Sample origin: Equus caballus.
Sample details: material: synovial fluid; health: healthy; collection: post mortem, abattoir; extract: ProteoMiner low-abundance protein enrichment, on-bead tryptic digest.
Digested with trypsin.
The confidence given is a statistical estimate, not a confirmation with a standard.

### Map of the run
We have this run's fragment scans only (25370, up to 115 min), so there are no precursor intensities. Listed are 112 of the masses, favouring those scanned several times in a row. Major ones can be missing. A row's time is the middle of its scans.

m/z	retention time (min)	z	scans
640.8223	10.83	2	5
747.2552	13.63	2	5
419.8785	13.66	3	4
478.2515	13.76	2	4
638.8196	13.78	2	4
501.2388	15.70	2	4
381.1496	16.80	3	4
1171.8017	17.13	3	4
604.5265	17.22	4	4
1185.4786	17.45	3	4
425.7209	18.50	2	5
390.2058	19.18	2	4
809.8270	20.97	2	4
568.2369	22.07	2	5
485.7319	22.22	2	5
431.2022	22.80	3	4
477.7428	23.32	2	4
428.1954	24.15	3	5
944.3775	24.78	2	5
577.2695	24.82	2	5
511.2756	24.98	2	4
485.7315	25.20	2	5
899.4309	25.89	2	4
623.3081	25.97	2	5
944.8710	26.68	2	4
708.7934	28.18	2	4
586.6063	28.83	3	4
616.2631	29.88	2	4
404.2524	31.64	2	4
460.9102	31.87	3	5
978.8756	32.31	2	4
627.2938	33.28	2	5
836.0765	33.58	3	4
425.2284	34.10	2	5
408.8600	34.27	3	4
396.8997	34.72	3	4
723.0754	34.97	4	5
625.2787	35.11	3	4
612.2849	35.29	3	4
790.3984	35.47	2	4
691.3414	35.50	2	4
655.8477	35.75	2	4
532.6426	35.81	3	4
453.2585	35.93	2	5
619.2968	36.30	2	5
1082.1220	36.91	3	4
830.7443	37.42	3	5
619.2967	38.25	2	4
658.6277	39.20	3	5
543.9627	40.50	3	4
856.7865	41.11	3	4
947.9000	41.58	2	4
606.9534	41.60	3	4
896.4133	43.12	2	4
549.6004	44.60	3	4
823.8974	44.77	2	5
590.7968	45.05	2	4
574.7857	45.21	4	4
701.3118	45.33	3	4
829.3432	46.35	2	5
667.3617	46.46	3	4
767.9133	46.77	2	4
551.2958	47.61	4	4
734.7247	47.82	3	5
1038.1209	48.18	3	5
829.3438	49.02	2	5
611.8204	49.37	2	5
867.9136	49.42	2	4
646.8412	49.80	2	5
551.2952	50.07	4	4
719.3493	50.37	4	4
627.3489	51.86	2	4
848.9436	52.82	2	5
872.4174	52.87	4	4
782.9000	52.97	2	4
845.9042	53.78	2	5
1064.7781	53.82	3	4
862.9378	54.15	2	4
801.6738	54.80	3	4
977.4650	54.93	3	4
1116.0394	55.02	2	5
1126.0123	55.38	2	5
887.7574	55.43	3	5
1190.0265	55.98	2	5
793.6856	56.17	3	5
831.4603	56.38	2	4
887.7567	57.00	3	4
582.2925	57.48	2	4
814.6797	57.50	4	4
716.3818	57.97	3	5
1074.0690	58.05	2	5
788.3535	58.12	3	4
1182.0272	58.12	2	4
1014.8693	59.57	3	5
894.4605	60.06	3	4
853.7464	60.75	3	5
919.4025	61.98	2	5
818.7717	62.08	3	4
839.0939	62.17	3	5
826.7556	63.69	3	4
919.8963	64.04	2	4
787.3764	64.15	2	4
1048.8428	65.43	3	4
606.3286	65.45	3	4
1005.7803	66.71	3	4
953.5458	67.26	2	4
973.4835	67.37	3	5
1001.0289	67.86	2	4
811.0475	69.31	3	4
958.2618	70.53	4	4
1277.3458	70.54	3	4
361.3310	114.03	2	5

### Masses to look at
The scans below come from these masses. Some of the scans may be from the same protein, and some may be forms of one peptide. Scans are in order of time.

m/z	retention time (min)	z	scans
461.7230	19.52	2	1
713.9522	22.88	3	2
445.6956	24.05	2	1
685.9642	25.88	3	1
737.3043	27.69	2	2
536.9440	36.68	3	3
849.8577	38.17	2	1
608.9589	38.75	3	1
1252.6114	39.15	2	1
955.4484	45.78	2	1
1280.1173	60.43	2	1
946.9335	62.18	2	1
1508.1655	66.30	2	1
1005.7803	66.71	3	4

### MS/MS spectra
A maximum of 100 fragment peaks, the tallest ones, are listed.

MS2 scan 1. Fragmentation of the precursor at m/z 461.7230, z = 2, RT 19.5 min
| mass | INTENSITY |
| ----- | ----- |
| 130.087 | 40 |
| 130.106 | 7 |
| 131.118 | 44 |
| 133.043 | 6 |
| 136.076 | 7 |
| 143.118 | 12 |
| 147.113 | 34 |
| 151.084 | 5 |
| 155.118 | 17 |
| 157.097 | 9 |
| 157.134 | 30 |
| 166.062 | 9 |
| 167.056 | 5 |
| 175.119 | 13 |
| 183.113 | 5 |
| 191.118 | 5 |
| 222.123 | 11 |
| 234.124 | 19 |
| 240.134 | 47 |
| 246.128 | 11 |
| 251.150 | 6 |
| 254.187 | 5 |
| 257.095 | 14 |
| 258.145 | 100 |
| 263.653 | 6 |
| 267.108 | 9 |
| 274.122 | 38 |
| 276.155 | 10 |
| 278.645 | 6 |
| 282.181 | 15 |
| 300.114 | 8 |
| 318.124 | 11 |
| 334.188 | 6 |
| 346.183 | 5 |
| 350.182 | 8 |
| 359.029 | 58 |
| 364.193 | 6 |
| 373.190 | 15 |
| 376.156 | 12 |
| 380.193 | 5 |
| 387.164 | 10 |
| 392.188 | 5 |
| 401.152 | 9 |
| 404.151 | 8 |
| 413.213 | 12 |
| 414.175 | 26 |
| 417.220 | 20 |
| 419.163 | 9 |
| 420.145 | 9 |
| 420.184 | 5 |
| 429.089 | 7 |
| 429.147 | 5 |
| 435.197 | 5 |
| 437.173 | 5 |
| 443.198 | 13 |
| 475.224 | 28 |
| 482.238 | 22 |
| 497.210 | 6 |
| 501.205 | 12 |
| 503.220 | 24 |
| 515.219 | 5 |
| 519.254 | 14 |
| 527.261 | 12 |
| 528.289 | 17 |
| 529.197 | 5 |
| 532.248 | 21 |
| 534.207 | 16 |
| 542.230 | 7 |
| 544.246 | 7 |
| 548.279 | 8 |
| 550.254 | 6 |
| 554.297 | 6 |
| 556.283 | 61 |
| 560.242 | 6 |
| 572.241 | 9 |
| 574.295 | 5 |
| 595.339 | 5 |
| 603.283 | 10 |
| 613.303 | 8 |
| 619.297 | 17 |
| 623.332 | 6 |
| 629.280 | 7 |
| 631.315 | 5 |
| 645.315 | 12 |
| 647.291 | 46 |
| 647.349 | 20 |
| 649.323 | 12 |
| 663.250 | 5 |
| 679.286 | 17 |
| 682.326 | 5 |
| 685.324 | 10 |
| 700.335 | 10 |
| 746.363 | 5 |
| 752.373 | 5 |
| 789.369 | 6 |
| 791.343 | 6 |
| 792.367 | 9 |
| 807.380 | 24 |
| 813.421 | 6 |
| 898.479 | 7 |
Best candidate: LC[Carbamidomethyl]VLHEK plus an aluminium ion in place of three protons (+23.958 Da), site not determined, probability 0.90
From: Albumin (ALB, P35747)
Explained peaks: 130.087 (y1-NH3), 133.043 (immonium C(cam)), 147.113 (y1), 246.128 (a2), 274.122 (b2), 300.114 (y2), 373.190 (b3), 419.163 (y3-H2O), 420.145 (y3-NH3), 437.173 (y3), 532.248 (y4-H2O), 550.254 (y4), 595.339 (a5), 623.332 (b5), 631.315 (y5-H2O), 649.323 (y5), 791.343 (y6-H2O)

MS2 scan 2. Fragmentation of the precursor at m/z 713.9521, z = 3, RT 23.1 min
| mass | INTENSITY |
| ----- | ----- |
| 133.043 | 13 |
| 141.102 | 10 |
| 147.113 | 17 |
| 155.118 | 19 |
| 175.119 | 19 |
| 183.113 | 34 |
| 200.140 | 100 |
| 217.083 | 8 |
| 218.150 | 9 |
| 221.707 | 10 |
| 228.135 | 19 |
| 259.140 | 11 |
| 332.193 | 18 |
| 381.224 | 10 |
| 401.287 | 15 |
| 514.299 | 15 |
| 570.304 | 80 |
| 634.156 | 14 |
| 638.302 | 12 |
Best candidate: not identified

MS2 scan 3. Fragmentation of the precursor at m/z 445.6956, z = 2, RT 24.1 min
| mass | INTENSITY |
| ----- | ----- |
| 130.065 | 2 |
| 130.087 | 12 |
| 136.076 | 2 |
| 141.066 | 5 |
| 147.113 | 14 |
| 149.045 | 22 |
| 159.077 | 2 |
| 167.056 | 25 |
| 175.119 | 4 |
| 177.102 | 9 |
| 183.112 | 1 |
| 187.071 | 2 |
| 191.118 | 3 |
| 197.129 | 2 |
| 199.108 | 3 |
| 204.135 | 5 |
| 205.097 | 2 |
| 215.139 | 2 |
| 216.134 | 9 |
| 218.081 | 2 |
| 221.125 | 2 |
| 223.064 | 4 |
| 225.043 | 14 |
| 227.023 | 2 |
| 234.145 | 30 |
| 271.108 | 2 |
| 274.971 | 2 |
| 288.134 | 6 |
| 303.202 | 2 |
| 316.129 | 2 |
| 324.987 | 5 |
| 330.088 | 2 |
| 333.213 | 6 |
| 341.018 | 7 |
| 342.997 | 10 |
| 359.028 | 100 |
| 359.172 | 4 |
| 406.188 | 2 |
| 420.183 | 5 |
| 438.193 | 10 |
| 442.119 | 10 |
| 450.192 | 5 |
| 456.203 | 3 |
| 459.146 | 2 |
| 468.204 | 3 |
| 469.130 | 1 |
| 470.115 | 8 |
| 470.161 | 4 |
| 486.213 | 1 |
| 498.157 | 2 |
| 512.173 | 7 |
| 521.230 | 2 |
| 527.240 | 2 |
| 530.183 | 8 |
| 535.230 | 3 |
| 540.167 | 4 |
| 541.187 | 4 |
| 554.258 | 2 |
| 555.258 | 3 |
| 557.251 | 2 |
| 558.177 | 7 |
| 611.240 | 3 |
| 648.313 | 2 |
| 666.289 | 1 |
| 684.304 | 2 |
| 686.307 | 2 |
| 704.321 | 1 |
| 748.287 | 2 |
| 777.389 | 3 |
Best candidate: ADFAEVSK + an aluminium ion in place of three protons (+23.958 Da) (site open), probability 0.90
From: Albumin (ALB, P35747)
Explained peaks: 130.087 (y1-NH3), 147.113 (y1), 159.077 (a2), 187.071 (b2), 216.134 (y2-H2O), 234.145 (y2), 316.129 (b3-H2O), 333.213 (y3), 468.204 (y4-H2O), 486.213 (y4), 530.183 (a5), 540.167 (b5-H2O), 557.251 (y5), 558.177 (b5), 686.307 (y6-H2O), 704.321 (y6)

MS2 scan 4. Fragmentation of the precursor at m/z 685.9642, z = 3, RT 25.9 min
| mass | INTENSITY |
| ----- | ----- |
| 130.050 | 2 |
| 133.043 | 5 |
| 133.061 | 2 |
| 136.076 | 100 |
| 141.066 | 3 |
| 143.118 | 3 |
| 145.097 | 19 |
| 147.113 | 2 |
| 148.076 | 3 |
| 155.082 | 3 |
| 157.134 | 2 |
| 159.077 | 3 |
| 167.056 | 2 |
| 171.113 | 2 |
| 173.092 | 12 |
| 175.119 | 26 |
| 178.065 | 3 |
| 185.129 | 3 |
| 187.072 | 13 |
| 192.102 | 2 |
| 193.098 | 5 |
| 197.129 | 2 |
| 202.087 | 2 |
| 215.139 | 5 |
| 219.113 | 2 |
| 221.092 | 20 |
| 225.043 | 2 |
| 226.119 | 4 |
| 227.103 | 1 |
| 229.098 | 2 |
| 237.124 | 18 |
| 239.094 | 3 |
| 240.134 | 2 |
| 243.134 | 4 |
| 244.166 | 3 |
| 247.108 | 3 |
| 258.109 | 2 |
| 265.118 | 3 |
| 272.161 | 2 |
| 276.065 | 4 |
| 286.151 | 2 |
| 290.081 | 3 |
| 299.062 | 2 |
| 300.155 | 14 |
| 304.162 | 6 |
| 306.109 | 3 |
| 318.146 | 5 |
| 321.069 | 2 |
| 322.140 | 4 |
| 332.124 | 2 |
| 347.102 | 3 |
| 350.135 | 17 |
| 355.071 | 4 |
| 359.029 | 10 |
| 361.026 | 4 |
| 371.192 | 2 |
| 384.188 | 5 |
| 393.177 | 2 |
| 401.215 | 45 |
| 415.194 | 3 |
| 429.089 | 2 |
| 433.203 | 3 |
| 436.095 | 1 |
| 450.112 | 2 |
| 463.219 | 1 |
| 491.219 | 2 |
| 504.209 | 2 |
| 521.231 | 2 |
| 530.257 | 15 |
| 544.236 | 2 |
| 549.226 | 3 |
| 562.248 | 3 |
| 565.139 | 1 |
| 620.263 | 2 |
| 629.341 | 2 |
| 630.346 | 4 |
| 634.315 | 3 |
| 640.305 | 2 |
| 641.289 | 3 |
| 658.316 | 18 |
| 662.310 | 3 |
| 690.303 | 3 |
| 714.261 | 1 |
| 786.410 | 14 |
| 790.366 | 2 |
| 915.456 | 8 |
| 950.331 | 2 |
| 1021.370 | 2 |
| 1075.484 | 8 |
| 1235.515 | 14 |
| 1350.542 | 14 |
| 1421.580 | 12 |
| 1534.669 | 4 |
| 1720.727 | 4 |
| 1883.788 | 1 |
Best candidate: ATYGELADC[Carbamidomethyl]C[Carbamidomethyl]EKQEPER, probability 0.99
From: Albumin (ALB, P35747)
Explained peaks: 133.043 (immonium C(cam)), 136.076 (immonium Y), 145.097 (a2), 155.082 (b2-H2O), 157.134 (internal-LA-CO), 159.077 (internal-GE-CO), 173.092 (b2), 175.119 (y1), 185.129 (internal-LA), 187.072 (internal-GE), 193.098 (internal-YG-CO), 215.139 (internal-EL-CO), 221.092 (internal-YG), 227.103 (internal-EP), 237.124 (internal-TY-CO), 243.134 (internal-EL), 247.108 (internal-TY-H2O), 258.109 (internal-QE), 265.118 (internal-TY), 276.065 (internal-DC[Carbamidomethyl]), 286.151 (y2-H2O), 290.081 (internal-C[Carbamidomethyl]E), 300.155 (internal-GEL), 304.162 (y2), 318.146 (b3-H2O), 321.069 (internal-C[Carbamidomethyl]C[Carbamidomethyl]), 322.140 (internal-TYG), 332.124 (internal-YGE-H2O), 347.102 (internal-ADC[Carbamidomethyl]), 350.135 (internal-YGE), 371.192 (internal-GELA), 384.188 (y3-NH3), 393.177 (b4), 401.215 (y3), 436.095 (internal-DC[Carbamidomethyl]C[Carbamidomethyl]), 450.112 (internal-C[Carbamidomethyl]C[Carbamidomethyl]E), 463.219 (internal-YGEL), 504.209 (b5-H2O), 530.257 (y4), 565.139 (internal-DC[Carbamidomethyl]C[Carbamidomethyl]E), 640.305 (y5-H2O), 641.289 (y5-NH3), 658.316 (y5), 786.410 (y6), 915.456 (y7), 1075.484 (y8), 1235.515 (y9), 1350.542 (y10), 1421.580 (y11), 1534.669 (y12), 1720.727 (y14), 1883.788 (y15)

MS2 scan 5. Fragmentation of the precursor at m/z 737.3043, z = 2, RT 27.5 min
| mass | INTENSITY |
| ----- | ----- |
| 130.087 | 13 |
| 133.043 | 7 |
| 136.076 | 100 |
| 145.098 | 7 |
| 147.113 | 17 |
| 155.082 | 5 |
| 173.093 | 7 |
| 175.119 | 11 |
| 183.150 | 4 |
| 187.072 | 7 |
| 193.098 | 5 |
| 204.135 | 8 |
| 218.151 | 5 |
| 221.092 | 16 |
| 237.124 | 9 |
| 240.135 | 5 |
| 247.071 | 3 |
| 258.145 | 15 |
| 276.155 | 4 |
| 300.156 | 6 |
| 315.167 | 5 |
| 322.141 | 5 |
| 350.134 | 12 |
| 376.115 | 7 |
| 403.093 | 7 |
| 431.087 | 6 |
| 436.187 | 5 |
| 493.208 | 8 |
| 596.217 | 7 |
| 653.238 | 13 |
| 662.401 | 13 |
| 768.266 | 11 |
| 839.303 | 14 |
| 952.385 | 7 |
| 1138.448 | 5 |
Relative to scan 4, this peptide measures about 582.28 Da lighter. Recurring here: that scan's b2. Moved by the same mass: scan 4's y10 to 768.266 (y5 here), y11 to 839.303 (y6 here), y12 to 952.385 (y7 here), y14 to 1138.448 (y9 here).
Best candidate: ATYGELAD[Carbamidomethyl]C[Carbamidomethyl]C[Carbamidomethyl]EK, probability 0.60; else ATYGELADC[Carbamidomethyl]C[Carbamidomethyl]E[Carbamidomethyl]K, probability 0.15; else other, probability 0.25
Same sequence; the site is what is uncertain.
From: Albumin (ALB, P35747), if the peptide is right
Explained peaks under the best match: 130.087 (y1-NH3), 133.043 (immonium C(cam)), 136.076 (immonium Y), 145.098 (a2), 147.113 (y1), 155.082 (b2-H2O), 173.093 (b2), 187.072 (internal-GE), 193.098 (internal-YG-CO), 221.092 (internal-YG), 258.145 (y2-H2O), 276.155 (y2), 300.156 (internal-GEL), 322.141 (internal-TYG), 350.134 (internal-YGE), 436.187 (y3), 596.217 (y4), 768.266 (y5), 839.303 (y6), 952.385 (y7), 1138.448 (y9)

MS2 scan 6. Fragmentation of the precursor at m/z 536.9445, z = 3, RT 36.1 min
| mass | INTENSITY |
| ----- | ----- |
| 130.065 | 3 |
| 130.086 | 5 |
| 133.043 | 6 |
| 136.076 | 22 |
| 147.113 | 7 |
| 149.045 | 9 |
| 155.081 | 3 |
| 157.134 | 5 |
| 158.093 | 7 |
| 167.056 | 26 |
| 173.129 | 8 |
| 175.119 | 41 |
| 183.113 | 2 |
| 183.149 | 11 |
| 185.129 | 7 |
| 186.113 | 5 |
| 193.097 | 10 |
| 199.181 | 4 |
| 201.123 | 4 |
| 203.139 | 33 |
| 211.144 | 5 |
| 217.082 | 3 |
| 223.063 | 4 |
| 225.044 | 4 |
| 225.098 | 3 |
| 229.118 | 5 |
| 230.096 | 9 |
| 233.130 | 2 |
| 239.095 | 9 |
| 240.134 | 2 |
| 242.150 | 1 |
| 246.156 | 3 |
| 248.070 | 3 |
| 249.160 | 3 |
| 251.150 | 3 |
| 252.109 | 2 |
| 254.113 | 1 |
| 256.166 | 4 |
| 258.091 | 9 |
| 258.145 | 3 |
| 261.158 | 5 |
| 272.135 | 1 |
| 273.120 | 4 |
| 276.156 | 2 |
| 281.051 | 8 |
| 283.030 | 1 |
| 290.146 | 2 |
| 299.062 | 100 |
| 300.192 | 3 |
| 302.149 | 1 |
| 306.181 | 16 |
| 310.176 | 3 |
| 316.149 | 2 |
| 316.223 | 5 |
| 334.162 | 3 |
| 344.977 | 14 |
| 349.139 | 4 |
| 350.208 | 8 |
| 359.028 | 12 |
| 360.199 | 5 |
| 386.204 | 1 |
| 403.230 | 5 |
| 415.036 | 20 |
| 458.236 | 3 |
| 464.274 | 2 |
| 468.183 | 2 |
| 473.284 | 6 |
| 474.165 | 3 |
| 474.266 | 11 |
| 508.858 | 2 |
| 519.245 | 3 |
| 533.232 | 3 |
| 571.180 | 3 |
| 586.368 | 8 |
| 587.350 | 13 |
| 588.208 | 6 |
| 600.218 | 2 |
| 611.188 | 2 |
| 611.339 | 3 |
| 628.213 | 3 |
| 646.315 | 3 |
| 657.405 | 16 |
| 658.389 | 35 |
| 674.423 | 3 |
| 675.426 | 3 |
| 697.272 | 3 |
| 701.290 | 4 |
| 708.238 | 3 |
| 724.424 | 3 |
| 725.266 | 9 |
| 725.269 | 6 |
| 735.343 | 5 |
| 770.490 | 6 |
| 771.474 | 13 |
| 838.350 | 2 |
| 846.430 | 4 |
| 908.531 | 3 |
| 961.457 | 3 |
Best candidate: LPC[Carbamidomethyl]SENHLALALN[Deamidated]R, probability 0.99
From: Albumin (ALB, P35747)
Explained peaks: 133.043 (immonium C(cam)), 158.093 (y1-NH3), 175.119 (y1), 183.149 (a2), 211.144 (b2), 256.166 (internal-ALA), 272.135 (y2-H2O), 273.120 (y2-NH3), 290.146 (y2), 386.204 (y3-NH3), 403.230 (y3), 468.183 (internal-SENH), 474.165 (internal-PC[Carbamidomethyl]SE), 474.266 (y4), 587.350 (y5), 588.208 (internal-PC[Carbamidomethyl]SEN), 658.389 (y6), 701.290 (b6), 725.266 (internal-PC[Carbamidomethyl]SENH), 771.474 (y7), 838.350 (b7), 908.531 (y8)

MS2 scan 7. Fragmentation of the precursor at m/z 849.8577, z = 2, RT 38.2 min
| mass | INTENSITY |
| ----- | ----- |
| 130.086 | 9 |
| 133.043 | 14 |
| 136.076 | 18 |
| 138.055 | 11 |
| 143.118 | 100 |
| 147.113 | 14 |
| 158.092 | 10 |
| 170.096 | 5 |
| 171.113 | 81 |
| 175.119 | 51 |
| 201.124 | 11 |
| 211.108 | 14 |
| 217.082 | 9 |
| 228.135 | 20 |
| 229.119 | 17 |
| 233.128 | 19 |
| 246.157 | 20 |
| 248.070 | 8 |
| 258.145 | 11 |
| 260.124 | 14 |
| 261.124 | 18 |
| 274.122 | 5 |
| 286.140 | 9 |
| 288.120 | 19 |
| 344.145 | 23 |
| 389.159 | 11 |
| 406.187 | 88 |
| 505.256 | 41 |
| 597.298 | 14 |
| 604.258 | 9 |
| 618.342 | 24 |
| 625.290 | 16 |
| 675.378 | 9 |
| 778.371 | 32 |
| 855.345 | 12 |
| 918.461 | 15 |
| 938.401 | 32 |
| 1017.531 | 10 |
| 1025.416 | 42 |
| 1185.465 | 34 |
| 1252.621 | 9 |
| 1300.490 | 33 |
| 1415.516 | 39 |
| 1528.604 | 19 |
Best candidate: AVLDDC[Carbamidomethyl]SC[Carbamidomethyl]C[Carbamidomethyl]LVC[Carbamidomethyl]AR, probability 0.99
From: CCN family member 3 (CCN3, A0A9L0RFQ0)
Explained peaks: 133.043 (immonium C(cam)), 143.118 (a2), 158.092 (y1-NH3), 171.113 (b2), 175.119 (y1), 201.124 (internal-LD-CO), 229.119 (internal-LD), 246.157 (y2), 248.070 (internal-C[Carbamidomethyl]S), 274.122 (internal-C[Carbamidomethyl]L), 344.145 (internal-LDD), 389.159 (y3-NH3), 406.187 (y3), 505.256 (y4), 618.342 (y5), 778.371 (y6), 938.401 (y7), 1185.465 (y9), 1300.490 (y10), 1415.516 (y11), 1528.604 (y12)

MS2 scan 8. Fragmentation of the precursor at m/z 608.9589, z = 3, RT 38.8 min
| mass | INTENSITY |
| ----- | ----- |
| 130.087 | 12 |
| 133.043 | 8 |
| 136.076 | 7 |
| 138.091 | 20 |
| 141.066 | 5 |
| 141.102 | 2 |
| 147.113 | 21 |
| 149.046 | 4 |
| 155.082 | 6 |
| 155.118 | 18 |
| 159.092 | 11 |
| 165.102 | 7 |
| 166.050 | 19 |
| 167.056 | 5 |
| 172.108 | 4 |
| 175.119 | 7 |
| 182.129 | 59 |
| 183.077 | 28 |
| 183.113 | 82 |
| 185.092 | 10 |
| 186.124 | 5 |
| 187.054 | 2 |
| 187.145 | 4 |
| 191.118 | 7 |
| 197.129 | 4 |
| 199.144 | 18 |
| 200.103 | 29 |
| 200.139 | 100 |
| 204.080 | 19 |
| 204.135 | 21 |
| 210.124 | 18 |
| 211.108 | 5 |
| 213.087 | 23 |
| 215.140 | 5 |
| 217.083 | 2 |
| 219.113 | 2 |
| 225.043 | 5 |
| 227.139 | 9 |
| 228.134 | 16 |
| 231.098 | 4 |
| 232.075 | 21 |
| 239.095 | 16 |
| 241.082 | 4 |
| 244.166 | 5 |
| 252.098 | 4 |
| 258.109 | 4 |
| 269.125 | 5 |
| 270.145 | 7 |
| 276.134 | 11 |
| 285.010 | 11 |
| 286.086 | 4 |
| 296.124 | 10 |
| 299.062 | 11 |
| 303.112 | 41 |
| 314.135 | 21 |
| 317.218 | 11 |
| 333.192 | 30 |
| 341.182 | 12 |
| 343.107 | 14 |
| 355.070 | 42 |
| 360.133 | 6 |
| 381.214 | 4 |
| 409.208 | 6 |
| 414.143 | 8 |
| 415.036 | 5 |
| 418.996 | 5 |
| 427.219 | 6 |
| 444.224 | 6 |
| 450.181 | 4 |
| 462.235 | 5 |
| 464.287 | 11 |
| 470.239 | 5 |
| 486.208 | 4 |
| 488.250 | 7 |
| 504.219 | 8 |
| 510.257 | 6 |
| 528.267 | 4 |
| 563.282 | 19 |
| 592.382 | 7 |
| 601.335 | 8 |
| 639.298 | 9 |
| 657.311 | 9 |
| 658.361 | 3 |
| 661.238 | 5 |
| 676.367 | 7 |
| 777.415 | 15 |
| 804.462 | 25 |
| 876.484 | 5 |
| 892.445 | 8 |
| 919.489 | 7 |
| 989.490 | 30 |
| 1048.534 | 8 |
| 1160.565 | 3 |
Best candidate: AQC[Carbamidomethyl]AAFQEDPDKFLGK, probability 0.99
From: Albumin (ALB, P35747)
Explained peaks: 130.087 (y1-NH3), 133.043 (immonium C(cam)), 147.113 (y1), 172.108 (a2), 183.077 (b2-NH3), 186.124 (y2-H2O), 200.103 (b2), 204.135 (y2), 317.218 (y3), 343.107 (b3-NH3), 360.133 (b3), 414.143 (b4-NH3), 464.287 (y4), 592.382 (y5), 804.462 (y7), 919.489 (y8), 1048.534 (y9)

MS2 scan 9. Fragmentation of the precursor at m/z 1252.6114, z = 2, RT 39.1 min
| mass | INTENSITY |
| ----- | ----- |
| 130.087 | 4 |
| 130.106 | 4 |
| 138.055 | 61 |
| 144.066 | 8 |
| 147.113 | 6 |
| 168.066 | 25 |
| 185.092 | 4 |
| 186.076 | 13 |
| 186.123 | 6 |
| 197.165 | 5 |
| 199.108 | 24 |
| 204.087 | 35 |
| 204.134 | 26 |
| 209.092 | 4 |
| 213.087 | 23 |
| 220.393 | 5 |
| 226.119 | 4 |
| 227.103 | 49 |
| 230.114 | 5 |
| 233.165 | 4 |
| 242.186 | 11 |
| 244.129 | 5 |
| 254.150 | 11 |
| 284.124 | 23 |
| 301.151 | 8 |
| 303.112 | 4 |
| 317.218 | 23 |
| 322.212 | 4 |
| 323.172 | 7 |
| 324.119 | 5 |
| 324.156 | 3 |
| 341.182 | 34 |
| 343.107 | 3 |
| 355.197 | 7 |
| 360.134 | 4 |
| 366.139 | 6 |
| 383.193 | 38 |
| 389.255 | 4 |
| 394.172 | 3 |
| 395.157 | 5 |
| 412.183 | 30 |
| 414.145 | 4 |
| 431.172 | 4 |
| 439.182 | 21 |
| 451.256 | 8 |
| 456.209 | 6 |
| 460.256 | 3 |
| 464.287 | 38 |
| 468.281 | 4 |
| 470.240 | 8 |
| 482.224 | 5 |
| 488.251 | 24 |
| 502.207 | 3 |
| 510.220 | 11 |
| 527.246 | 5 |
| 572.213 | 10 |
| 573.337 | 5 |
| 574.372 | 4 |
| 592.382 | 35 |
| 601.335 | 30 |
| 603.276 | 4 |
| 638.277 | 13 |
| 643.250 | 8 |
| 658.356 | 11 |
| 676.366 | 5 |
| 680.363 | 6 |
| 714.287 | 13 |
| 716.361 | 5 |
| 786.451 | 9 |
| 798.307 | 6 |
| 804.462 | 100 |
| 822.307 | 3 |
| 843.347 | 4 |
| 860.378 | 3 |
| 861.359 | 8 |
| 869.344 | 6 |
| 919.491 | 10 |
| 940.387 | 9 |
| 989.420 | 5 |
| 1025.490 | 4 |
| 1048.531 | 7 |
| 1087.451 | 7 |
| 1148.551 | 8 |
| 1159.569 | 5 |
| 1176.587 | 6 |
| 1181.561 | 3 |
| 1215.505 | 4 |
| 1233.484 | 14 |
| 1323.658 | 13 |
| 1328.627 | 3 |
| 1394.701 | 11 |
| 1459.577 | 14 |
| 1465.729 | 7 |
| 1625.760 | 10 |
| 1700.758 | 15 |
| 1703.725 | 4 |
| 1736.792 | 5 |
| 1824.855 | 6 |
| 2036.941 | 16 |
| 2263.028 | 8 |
Compared with scan 8, this peptide measures about 679.35 Da heavier. Recurring here: that scan's y1, y2, y3, y4, y5, y7, y8 and y9.
Best candidate: LKPEPDAQC[Carbamidomethyl]AAFQEDPDKFLGK, probability 0.99
From: Albumin (ALB, P35747)
Explained peaks: 130.087 (y1-NH3), 147.113 (y1), 186.123 (y2-H2O), 204.134 (y2), 242.186 (b2), 284.124 (internal-PDA), 303.112 (internal-C[Carbamidomethyl]AA), 317.218 (y3), 322.212 (b3-NH3), 324.156 (internal-PEP), 341.182 (internal-PDK), 355.197 (internal-KPE), 360.134 (internal-AQC[Carbamidomethyl]), 389.255 (internal-KFL), 412.183 (internal-PDAQ), 431.172 (internal-AQC[Carbamidomethyl]A), 439.182 (internal-PEPD), 451.256 (b4-NH3), 456.209 (internal-DPDK), 464.287 (y4), 468.281 (b4), 488.251 (internal-PDKF), 510.220 (internal-PEPDA), 572.213 (internal-PDAQC[Carbamidomethyl]), 592.382 (y5), 601.335 (internal-PDKFL), 638.277 (internal-PEPDAQ), 643.250 (internal-PDAQC[Carbamidomethyl]A), 658.356 (internal-PDKFLG), 680.363 (b6), 786.451 (y7-H2O), 804.462 (y7), 919.491 (y8), 1048.531 (y9), 1159.569 (y10-NH3), 1176.587 (y10), 1181.561 (b11), 1323.658 (y11), 1328.627 (b12), 1394.701 (y12), 1465.729 (y13), 1625.760 (y14), 1700.758 (b15), 1736.792 (y15-NH3), 1824.855 (y16), 2036.941 (y18), 2263.028 (y20)

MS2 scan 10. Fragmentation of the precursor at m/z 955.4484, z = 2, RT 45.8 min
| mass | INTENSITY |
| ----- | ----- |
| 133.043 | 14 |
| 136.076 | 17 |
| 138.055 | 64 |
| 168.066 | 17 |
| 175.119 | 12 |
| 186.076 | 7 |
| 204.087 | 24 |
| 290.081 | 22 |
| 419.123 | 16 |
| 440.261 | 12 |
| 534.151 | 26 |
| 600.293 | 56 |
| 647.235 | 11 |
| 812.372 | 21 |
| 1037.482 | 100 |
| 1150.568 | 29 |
Best candidate: C[Carbamidomethyl]EEDLLLPQPDC[Carbamidomethyl]PAPR, probability 0.99
From: CCN family member 3 (CCN3, A0A9L0RFQ0)
Explained peaks: 133.043 (a1), 175.119 (y1), 290.081 (b2), 419.123 (b3), 440.261 (y4), 534.151 (b4), 600.293 (y5), 647.235 (b5), 812.372 (y7), 1037.482 (y9), 1150.568 (y10)

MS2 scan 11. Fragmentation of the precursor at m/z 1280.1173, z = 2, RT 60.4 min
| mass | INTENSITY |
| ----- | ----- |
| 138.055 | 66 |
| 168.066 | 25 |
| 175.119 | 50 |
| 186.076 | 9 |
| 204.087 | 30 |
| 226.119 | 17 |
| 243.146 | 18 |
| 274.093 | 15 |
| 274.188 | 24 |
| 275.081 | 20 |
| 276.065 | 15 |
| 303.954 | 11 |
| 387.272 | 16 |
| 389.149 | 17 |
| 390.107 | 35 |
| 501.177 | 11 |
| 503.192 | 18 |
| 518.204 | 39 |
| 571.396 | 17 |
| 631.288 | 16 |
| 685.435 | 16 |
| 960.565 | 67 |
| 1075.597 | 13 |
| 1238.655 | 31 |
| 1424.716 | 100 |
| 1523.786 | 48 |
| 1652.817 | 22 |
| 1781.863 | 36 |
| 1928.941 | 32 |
Best candidate: KNC[Carbamidomethyl]DLFEEVGEYDFQNALIVR, probability 0.99
From: Albumin (ALB, P35747)
Explained peaks: 175.119 (y1), 226.119 (b2-NH3), 243.146 (b2), 274.188 (y2), 275.081 (internal-NC[Carbamidomethyl]), 276.065 (internal-C[Carbamidomethyl]D), 387.272 (y3), 389.149 (internal-C[Carbamidomethyl]DL), 390.107 (internal-NC[Carbamidomethyl]D), 501.177 (b4-NH3), 503.192 (internal-NC[Carbamidomethyl]DL), 518.204 (b4), 571.396 (y5), 631.288 (b5), 685.435 (y6), 960.565 (y8), 1075.597 (y9), 1238.655 (y10), 1424.716 (y12), 1523.786 (y13), 1652.817 (y14), 1781.863 (y15), 1928.941 (y16)

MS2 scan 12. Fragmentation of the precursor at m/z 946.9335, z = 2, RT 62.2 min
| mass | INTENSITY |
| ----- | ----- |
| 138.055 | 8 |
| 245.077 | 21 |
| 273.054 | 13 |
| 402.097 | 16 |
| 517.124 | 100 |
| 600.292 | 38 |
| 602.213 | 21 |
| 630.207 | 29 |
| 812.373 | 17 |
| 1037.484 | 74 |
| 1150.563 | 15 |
Against scan 10, this peptide measures about 17.03 Da lighter. Recurring here: that scan's y5, y7, y9 and y10. Shifted by that mass: scan 10's b2 to 273.054, b3 to 402.097, b4 to 517.124, b5 to 630.207.
Best candidate: C[Pyro-carbamidomethyl]EEDLLLPQPDC[Carbamidomethyl]PAPR, probability 0.75; else other, probability 0.25
From: CCN family member 3 (CCN3, A0A9L0RFQ0), if the peptide is right
Explained peaks: 245.077 (internal-ED), 273.054 (b2), 402.097 (b3), 517.124 (b4), 600.292 (y5), 602.213 (a5), 630.207 (b5), 812.373 (y7), 1037.484 (y9), 1150.563 (y10)

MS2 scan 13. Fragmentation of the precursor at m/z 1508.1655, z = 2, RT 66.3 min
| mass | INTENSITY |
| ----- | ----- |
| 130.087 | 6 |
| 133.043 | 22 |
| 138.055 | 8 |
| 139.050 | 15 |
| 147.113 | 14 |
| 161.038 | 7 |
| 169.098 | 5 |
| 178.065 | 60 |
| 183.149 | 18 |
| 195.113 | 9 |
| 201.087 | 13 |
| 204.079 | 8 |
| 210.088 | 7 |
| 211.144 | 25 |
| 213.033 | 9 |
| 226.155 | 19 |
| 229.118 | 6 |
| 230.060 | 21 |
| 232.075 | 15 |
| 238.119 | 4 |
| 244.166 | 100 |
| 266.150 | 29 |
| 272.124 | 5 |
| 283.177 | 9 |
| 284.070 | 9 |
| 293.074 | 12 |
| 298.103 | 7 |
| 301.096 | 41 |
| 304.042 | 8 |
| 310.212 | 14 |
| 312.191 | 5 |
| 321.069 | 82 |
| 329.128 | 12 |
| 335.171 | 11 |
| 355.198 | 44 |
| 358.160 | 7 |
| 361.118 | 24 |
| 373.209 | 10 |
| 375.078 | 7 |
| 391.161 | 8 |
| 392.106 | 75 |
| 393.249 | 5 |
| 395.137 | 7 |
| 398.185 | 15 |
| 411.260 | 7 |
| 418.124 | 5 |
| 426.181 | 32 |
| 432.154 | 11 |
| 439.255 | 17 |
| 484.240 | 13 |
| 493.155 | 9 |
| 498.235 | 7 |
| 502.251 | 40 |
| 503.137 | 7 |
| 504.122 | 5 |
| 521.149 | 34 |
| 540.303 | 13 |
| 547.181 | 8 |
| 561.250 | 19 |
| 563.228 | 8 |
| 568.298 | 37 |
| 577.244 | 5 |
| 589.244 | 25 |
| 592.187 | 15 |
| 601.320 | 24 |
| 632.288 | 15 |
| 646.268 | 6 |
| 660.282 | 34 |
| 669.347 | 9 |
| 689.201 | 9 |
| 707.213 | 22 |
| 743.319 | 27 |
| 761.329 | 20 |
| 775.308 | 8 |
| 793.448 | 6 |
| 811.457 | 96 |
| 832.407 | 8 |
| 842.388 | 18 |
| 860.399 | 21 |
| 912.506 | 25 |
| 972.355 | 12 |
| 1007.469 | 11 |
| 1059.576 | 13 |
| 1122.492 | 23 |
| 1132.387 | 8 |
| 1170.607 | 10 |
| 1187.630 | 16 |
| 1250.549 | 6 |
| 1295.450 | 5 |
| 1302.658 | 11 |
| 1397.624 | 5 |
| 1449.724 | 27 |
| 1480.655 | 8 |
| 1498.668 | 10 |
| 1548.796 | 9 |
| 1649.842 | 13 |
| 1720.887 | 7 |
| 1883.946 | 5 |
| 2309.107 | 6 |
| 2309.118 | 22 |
Best candidate: C[Carbamidomethyl]C[Carbamidomethyl]AEADPPAC[Carbamidomethyl]YATVFDQFTPLVEEPK, probability 0.99
From: a variant or close relative of Albumin (ALB, P35747)
Explained peaks: 130.087 (y1-NH3), 133.043 (a1), 147.113 (y1), 169.098 (internal-PA), 183.149 (internal-PL-CO), 195.113 (internal-PP), 201.087 (internal-AE), 204.079 (internal-C[Carbamidomethyl]A-CO), 211.144 (internal-PL), 226.155 (y2-H2O), 229.118 (internal-VE), 232.075 (internal-C[Carbamidomethyl]A), 244.166 (y2), 266.150 (internal-PPA), 272.124 (internal-AEA), 293.074 (a2), 310.212 (internal-PLV), 312.191 (internal-TPL), 321.069 (b2), 329.128 (internal-PAC[Carbamidomethyl]), 355.198 (y3-H2O), 358.160 (internal-VEE), 361.118 (internal-C[Carbamidomethyl]AE), 373.209 (y3), 391.161 (internal-FDQ), 392.106 (b3), 395.137 (internal-AC[Carbamidomethyl]Y), 411.260 (internal-TPLV), 426.181 (internal-PPAC[Carbamidomethyl]), 432.154 (internal-C[Carbamidomethyl]AEA), 439.255 (internal-PLVE), 484.240 (y4-H2O), 493.155 (a4), 502.251 (y4), 503.137 (b4-H2O), 521.149 (b4), 563.228 (internal-PAC[Carbamidomethyl]YA), 568.298 (internal-PLVEE), 589.244 (internal-PPAC[Carbamidomethyl]Y), 592.187 (b5), 601.320 (y5), 660.282 (internal-PPAC[Carbamidomethyl]YA), 689.201 (b6-H2O), 707.213 (b6), 793.448 (y7-H2O), 811.457 (y7), 912.506 (y8), 972.355 (b9), 1059.576 (y9), 1132.387 (b10), 1170.607 (y10-NH3), 1187.630 (y10), 1295.450 (b11), 1302.658 (y11), 1449.724 (y12), 1548.796 (y13), 1649.842 (y14), 1720.887 (y15), 1883.946 (y16), 2309.118 (y20)

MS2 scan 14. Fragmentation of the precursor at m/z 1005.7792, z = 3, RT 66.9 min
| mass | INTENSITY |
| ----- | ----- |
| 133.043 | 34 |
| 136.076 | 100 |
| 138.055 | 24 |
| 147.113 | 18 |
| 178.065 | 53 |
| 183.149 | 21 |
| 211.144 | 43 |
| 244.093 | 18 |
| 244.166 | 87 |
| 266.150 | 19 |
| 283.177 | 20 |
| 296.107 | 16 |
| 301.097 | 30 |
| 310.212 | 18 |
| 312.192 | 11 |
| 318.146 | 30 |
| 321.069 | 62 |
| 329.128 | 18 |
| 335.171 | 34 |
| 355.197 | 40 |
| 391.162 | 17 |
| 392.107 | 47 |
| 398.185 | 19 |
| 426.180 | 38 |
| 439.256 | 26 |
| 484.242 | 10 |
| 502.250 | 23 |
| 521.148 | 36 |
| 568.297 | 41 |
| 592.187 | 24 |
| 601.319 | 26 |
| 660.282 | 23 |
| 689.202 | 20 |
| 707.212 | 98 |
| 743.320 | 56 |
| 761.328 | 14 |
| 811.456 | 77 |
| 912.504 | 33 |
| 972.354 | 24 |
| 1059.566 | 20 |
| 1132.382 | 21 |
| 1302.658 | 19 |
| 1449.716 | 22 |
Same neutral mass as scan 13, in a different charge state. Recurring here: that scan's y2, y4, y5, y7, y8, y9, y11 and y12.
Best candidate: C[Carbamidomethyl]C[Carbamidomethyl]AEADPPAC[Carbamidomethyl]YATVFDQFTPLVEEPK, probability 0.99
From: a variant or close relative of Albumin (ALB, P35747)
Explained peaks: 133.043 (a1), 136.076 (immonium Y), 147.113 (y1), 183.149 (internal-PL-CO), 211.144 (internal-PL), 244.093 (internal-DQ), 244.166 (y2), 266.150 (internal-PPA), 310.212 (internal-PLV), 312.192 (internal-TPL), 321.069 (b2), 329.128 (internal-PAC[Carbamidomethyl]), 355.197 (y3-H2O), 391.162 (internal-FDQ), 392.107 (b3), 426.180 (internal-PPAC[Carbamidomethyl]), 439.256 (internal-PLVE), 484.242 (y4-H2O), 502.250 (y4), 521.148 (b4), 568.297 (internal-PLVEE), 592.187 (b5), 601.319 (y5), 660.282 (internal-PPAC[Carbamidomethyl]YA), 689.202 (b6-H2O), 707.212 (b6), 811.456 (y7), 912.504 (y8), 972.354 (b9), 1059.566 (y9), 1132.382 (b10), 1302.658 (y11), 1449.716 (y12)

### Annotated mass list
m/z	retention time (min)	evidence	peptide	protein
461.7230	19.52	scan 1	LC[Carbamidomethyl]VLHEK with an aluminium ion in place of three protons (+23.958 Da) (unlocalised)	ALB
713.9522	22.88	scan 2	unassigned	-
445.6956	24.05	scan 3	ADFAEVSK + an aluminium ion in place of three protons (+23.958 Da) (site open)	ALB
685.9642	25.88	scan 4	ATYGELADC[Carbamidomethyl]C[Carbamidomethyl]EKQEPER	ALB
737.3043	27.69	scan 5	ATYGELAD[Carbamidomethyl]C[Carbamidomethyl]C[Carbamidomethyl]EK (uncertain)	ALB, if the peptide is right
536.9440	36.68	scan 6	LPC[Carbamidomethyl]SENHLALALN[Deamidated]R	ALB
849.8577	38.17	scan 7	AVLDDC[Carbamidomethyl]SC[Carbamidomethyl]C[Carbamidomethyl]LVC[Carbamidomethyl]AR	CCN3
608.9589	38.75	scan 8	AQC[Carbamidomethyl]AAFQEDPDKFLGK	ALB
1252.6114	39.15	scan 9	LKPEPDAQC[Carbamidomethyl]AAFQEDPDKFLGK	ALB
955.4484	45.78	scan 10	C[Carbamidomethyl]EEDLLLPQPDC[Carbamidomethyl]PAPR	CCN3
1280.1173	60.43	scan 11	KNC[Carbamidomethyl]DLFEEVGEYDFQNALIVR	ALB
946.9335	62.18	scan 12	C[Pyro-carbamidomethyl]EEDLLLPQPDC[Carbamidomethyl]PAPR (uncertain)	CCN3, if the peptide is right
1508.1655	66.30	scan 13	C[Carbamidomethyl]C[Carbamidomethyl]AEADPPAC[Carbamidomethyl]YATVFDQFTPLVEEPK	a variant or close relative of ALB
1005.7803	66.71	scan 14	C[Carbamidomethyl]C[Carbamidomethyl]AEADPPAC[Carbamidomethyl]YATVFDQFTPLVEEPK	a variant or close relative of ALB

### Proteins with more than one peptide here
- Scans 1, 3, 4, 6, 8, 9, 11, 13 and 14: 8 peptides of Albumin (ALB, P35747) or of its close relatives. Scan 5 may belong here too.
- Scans 7 and 10: 2 peptides of CCN family member 3 (CCN3, A0A9L0RFQ0). These scans cover residues 56-69 and 144-159 of its 358 residues. Scan 12 may belong here too.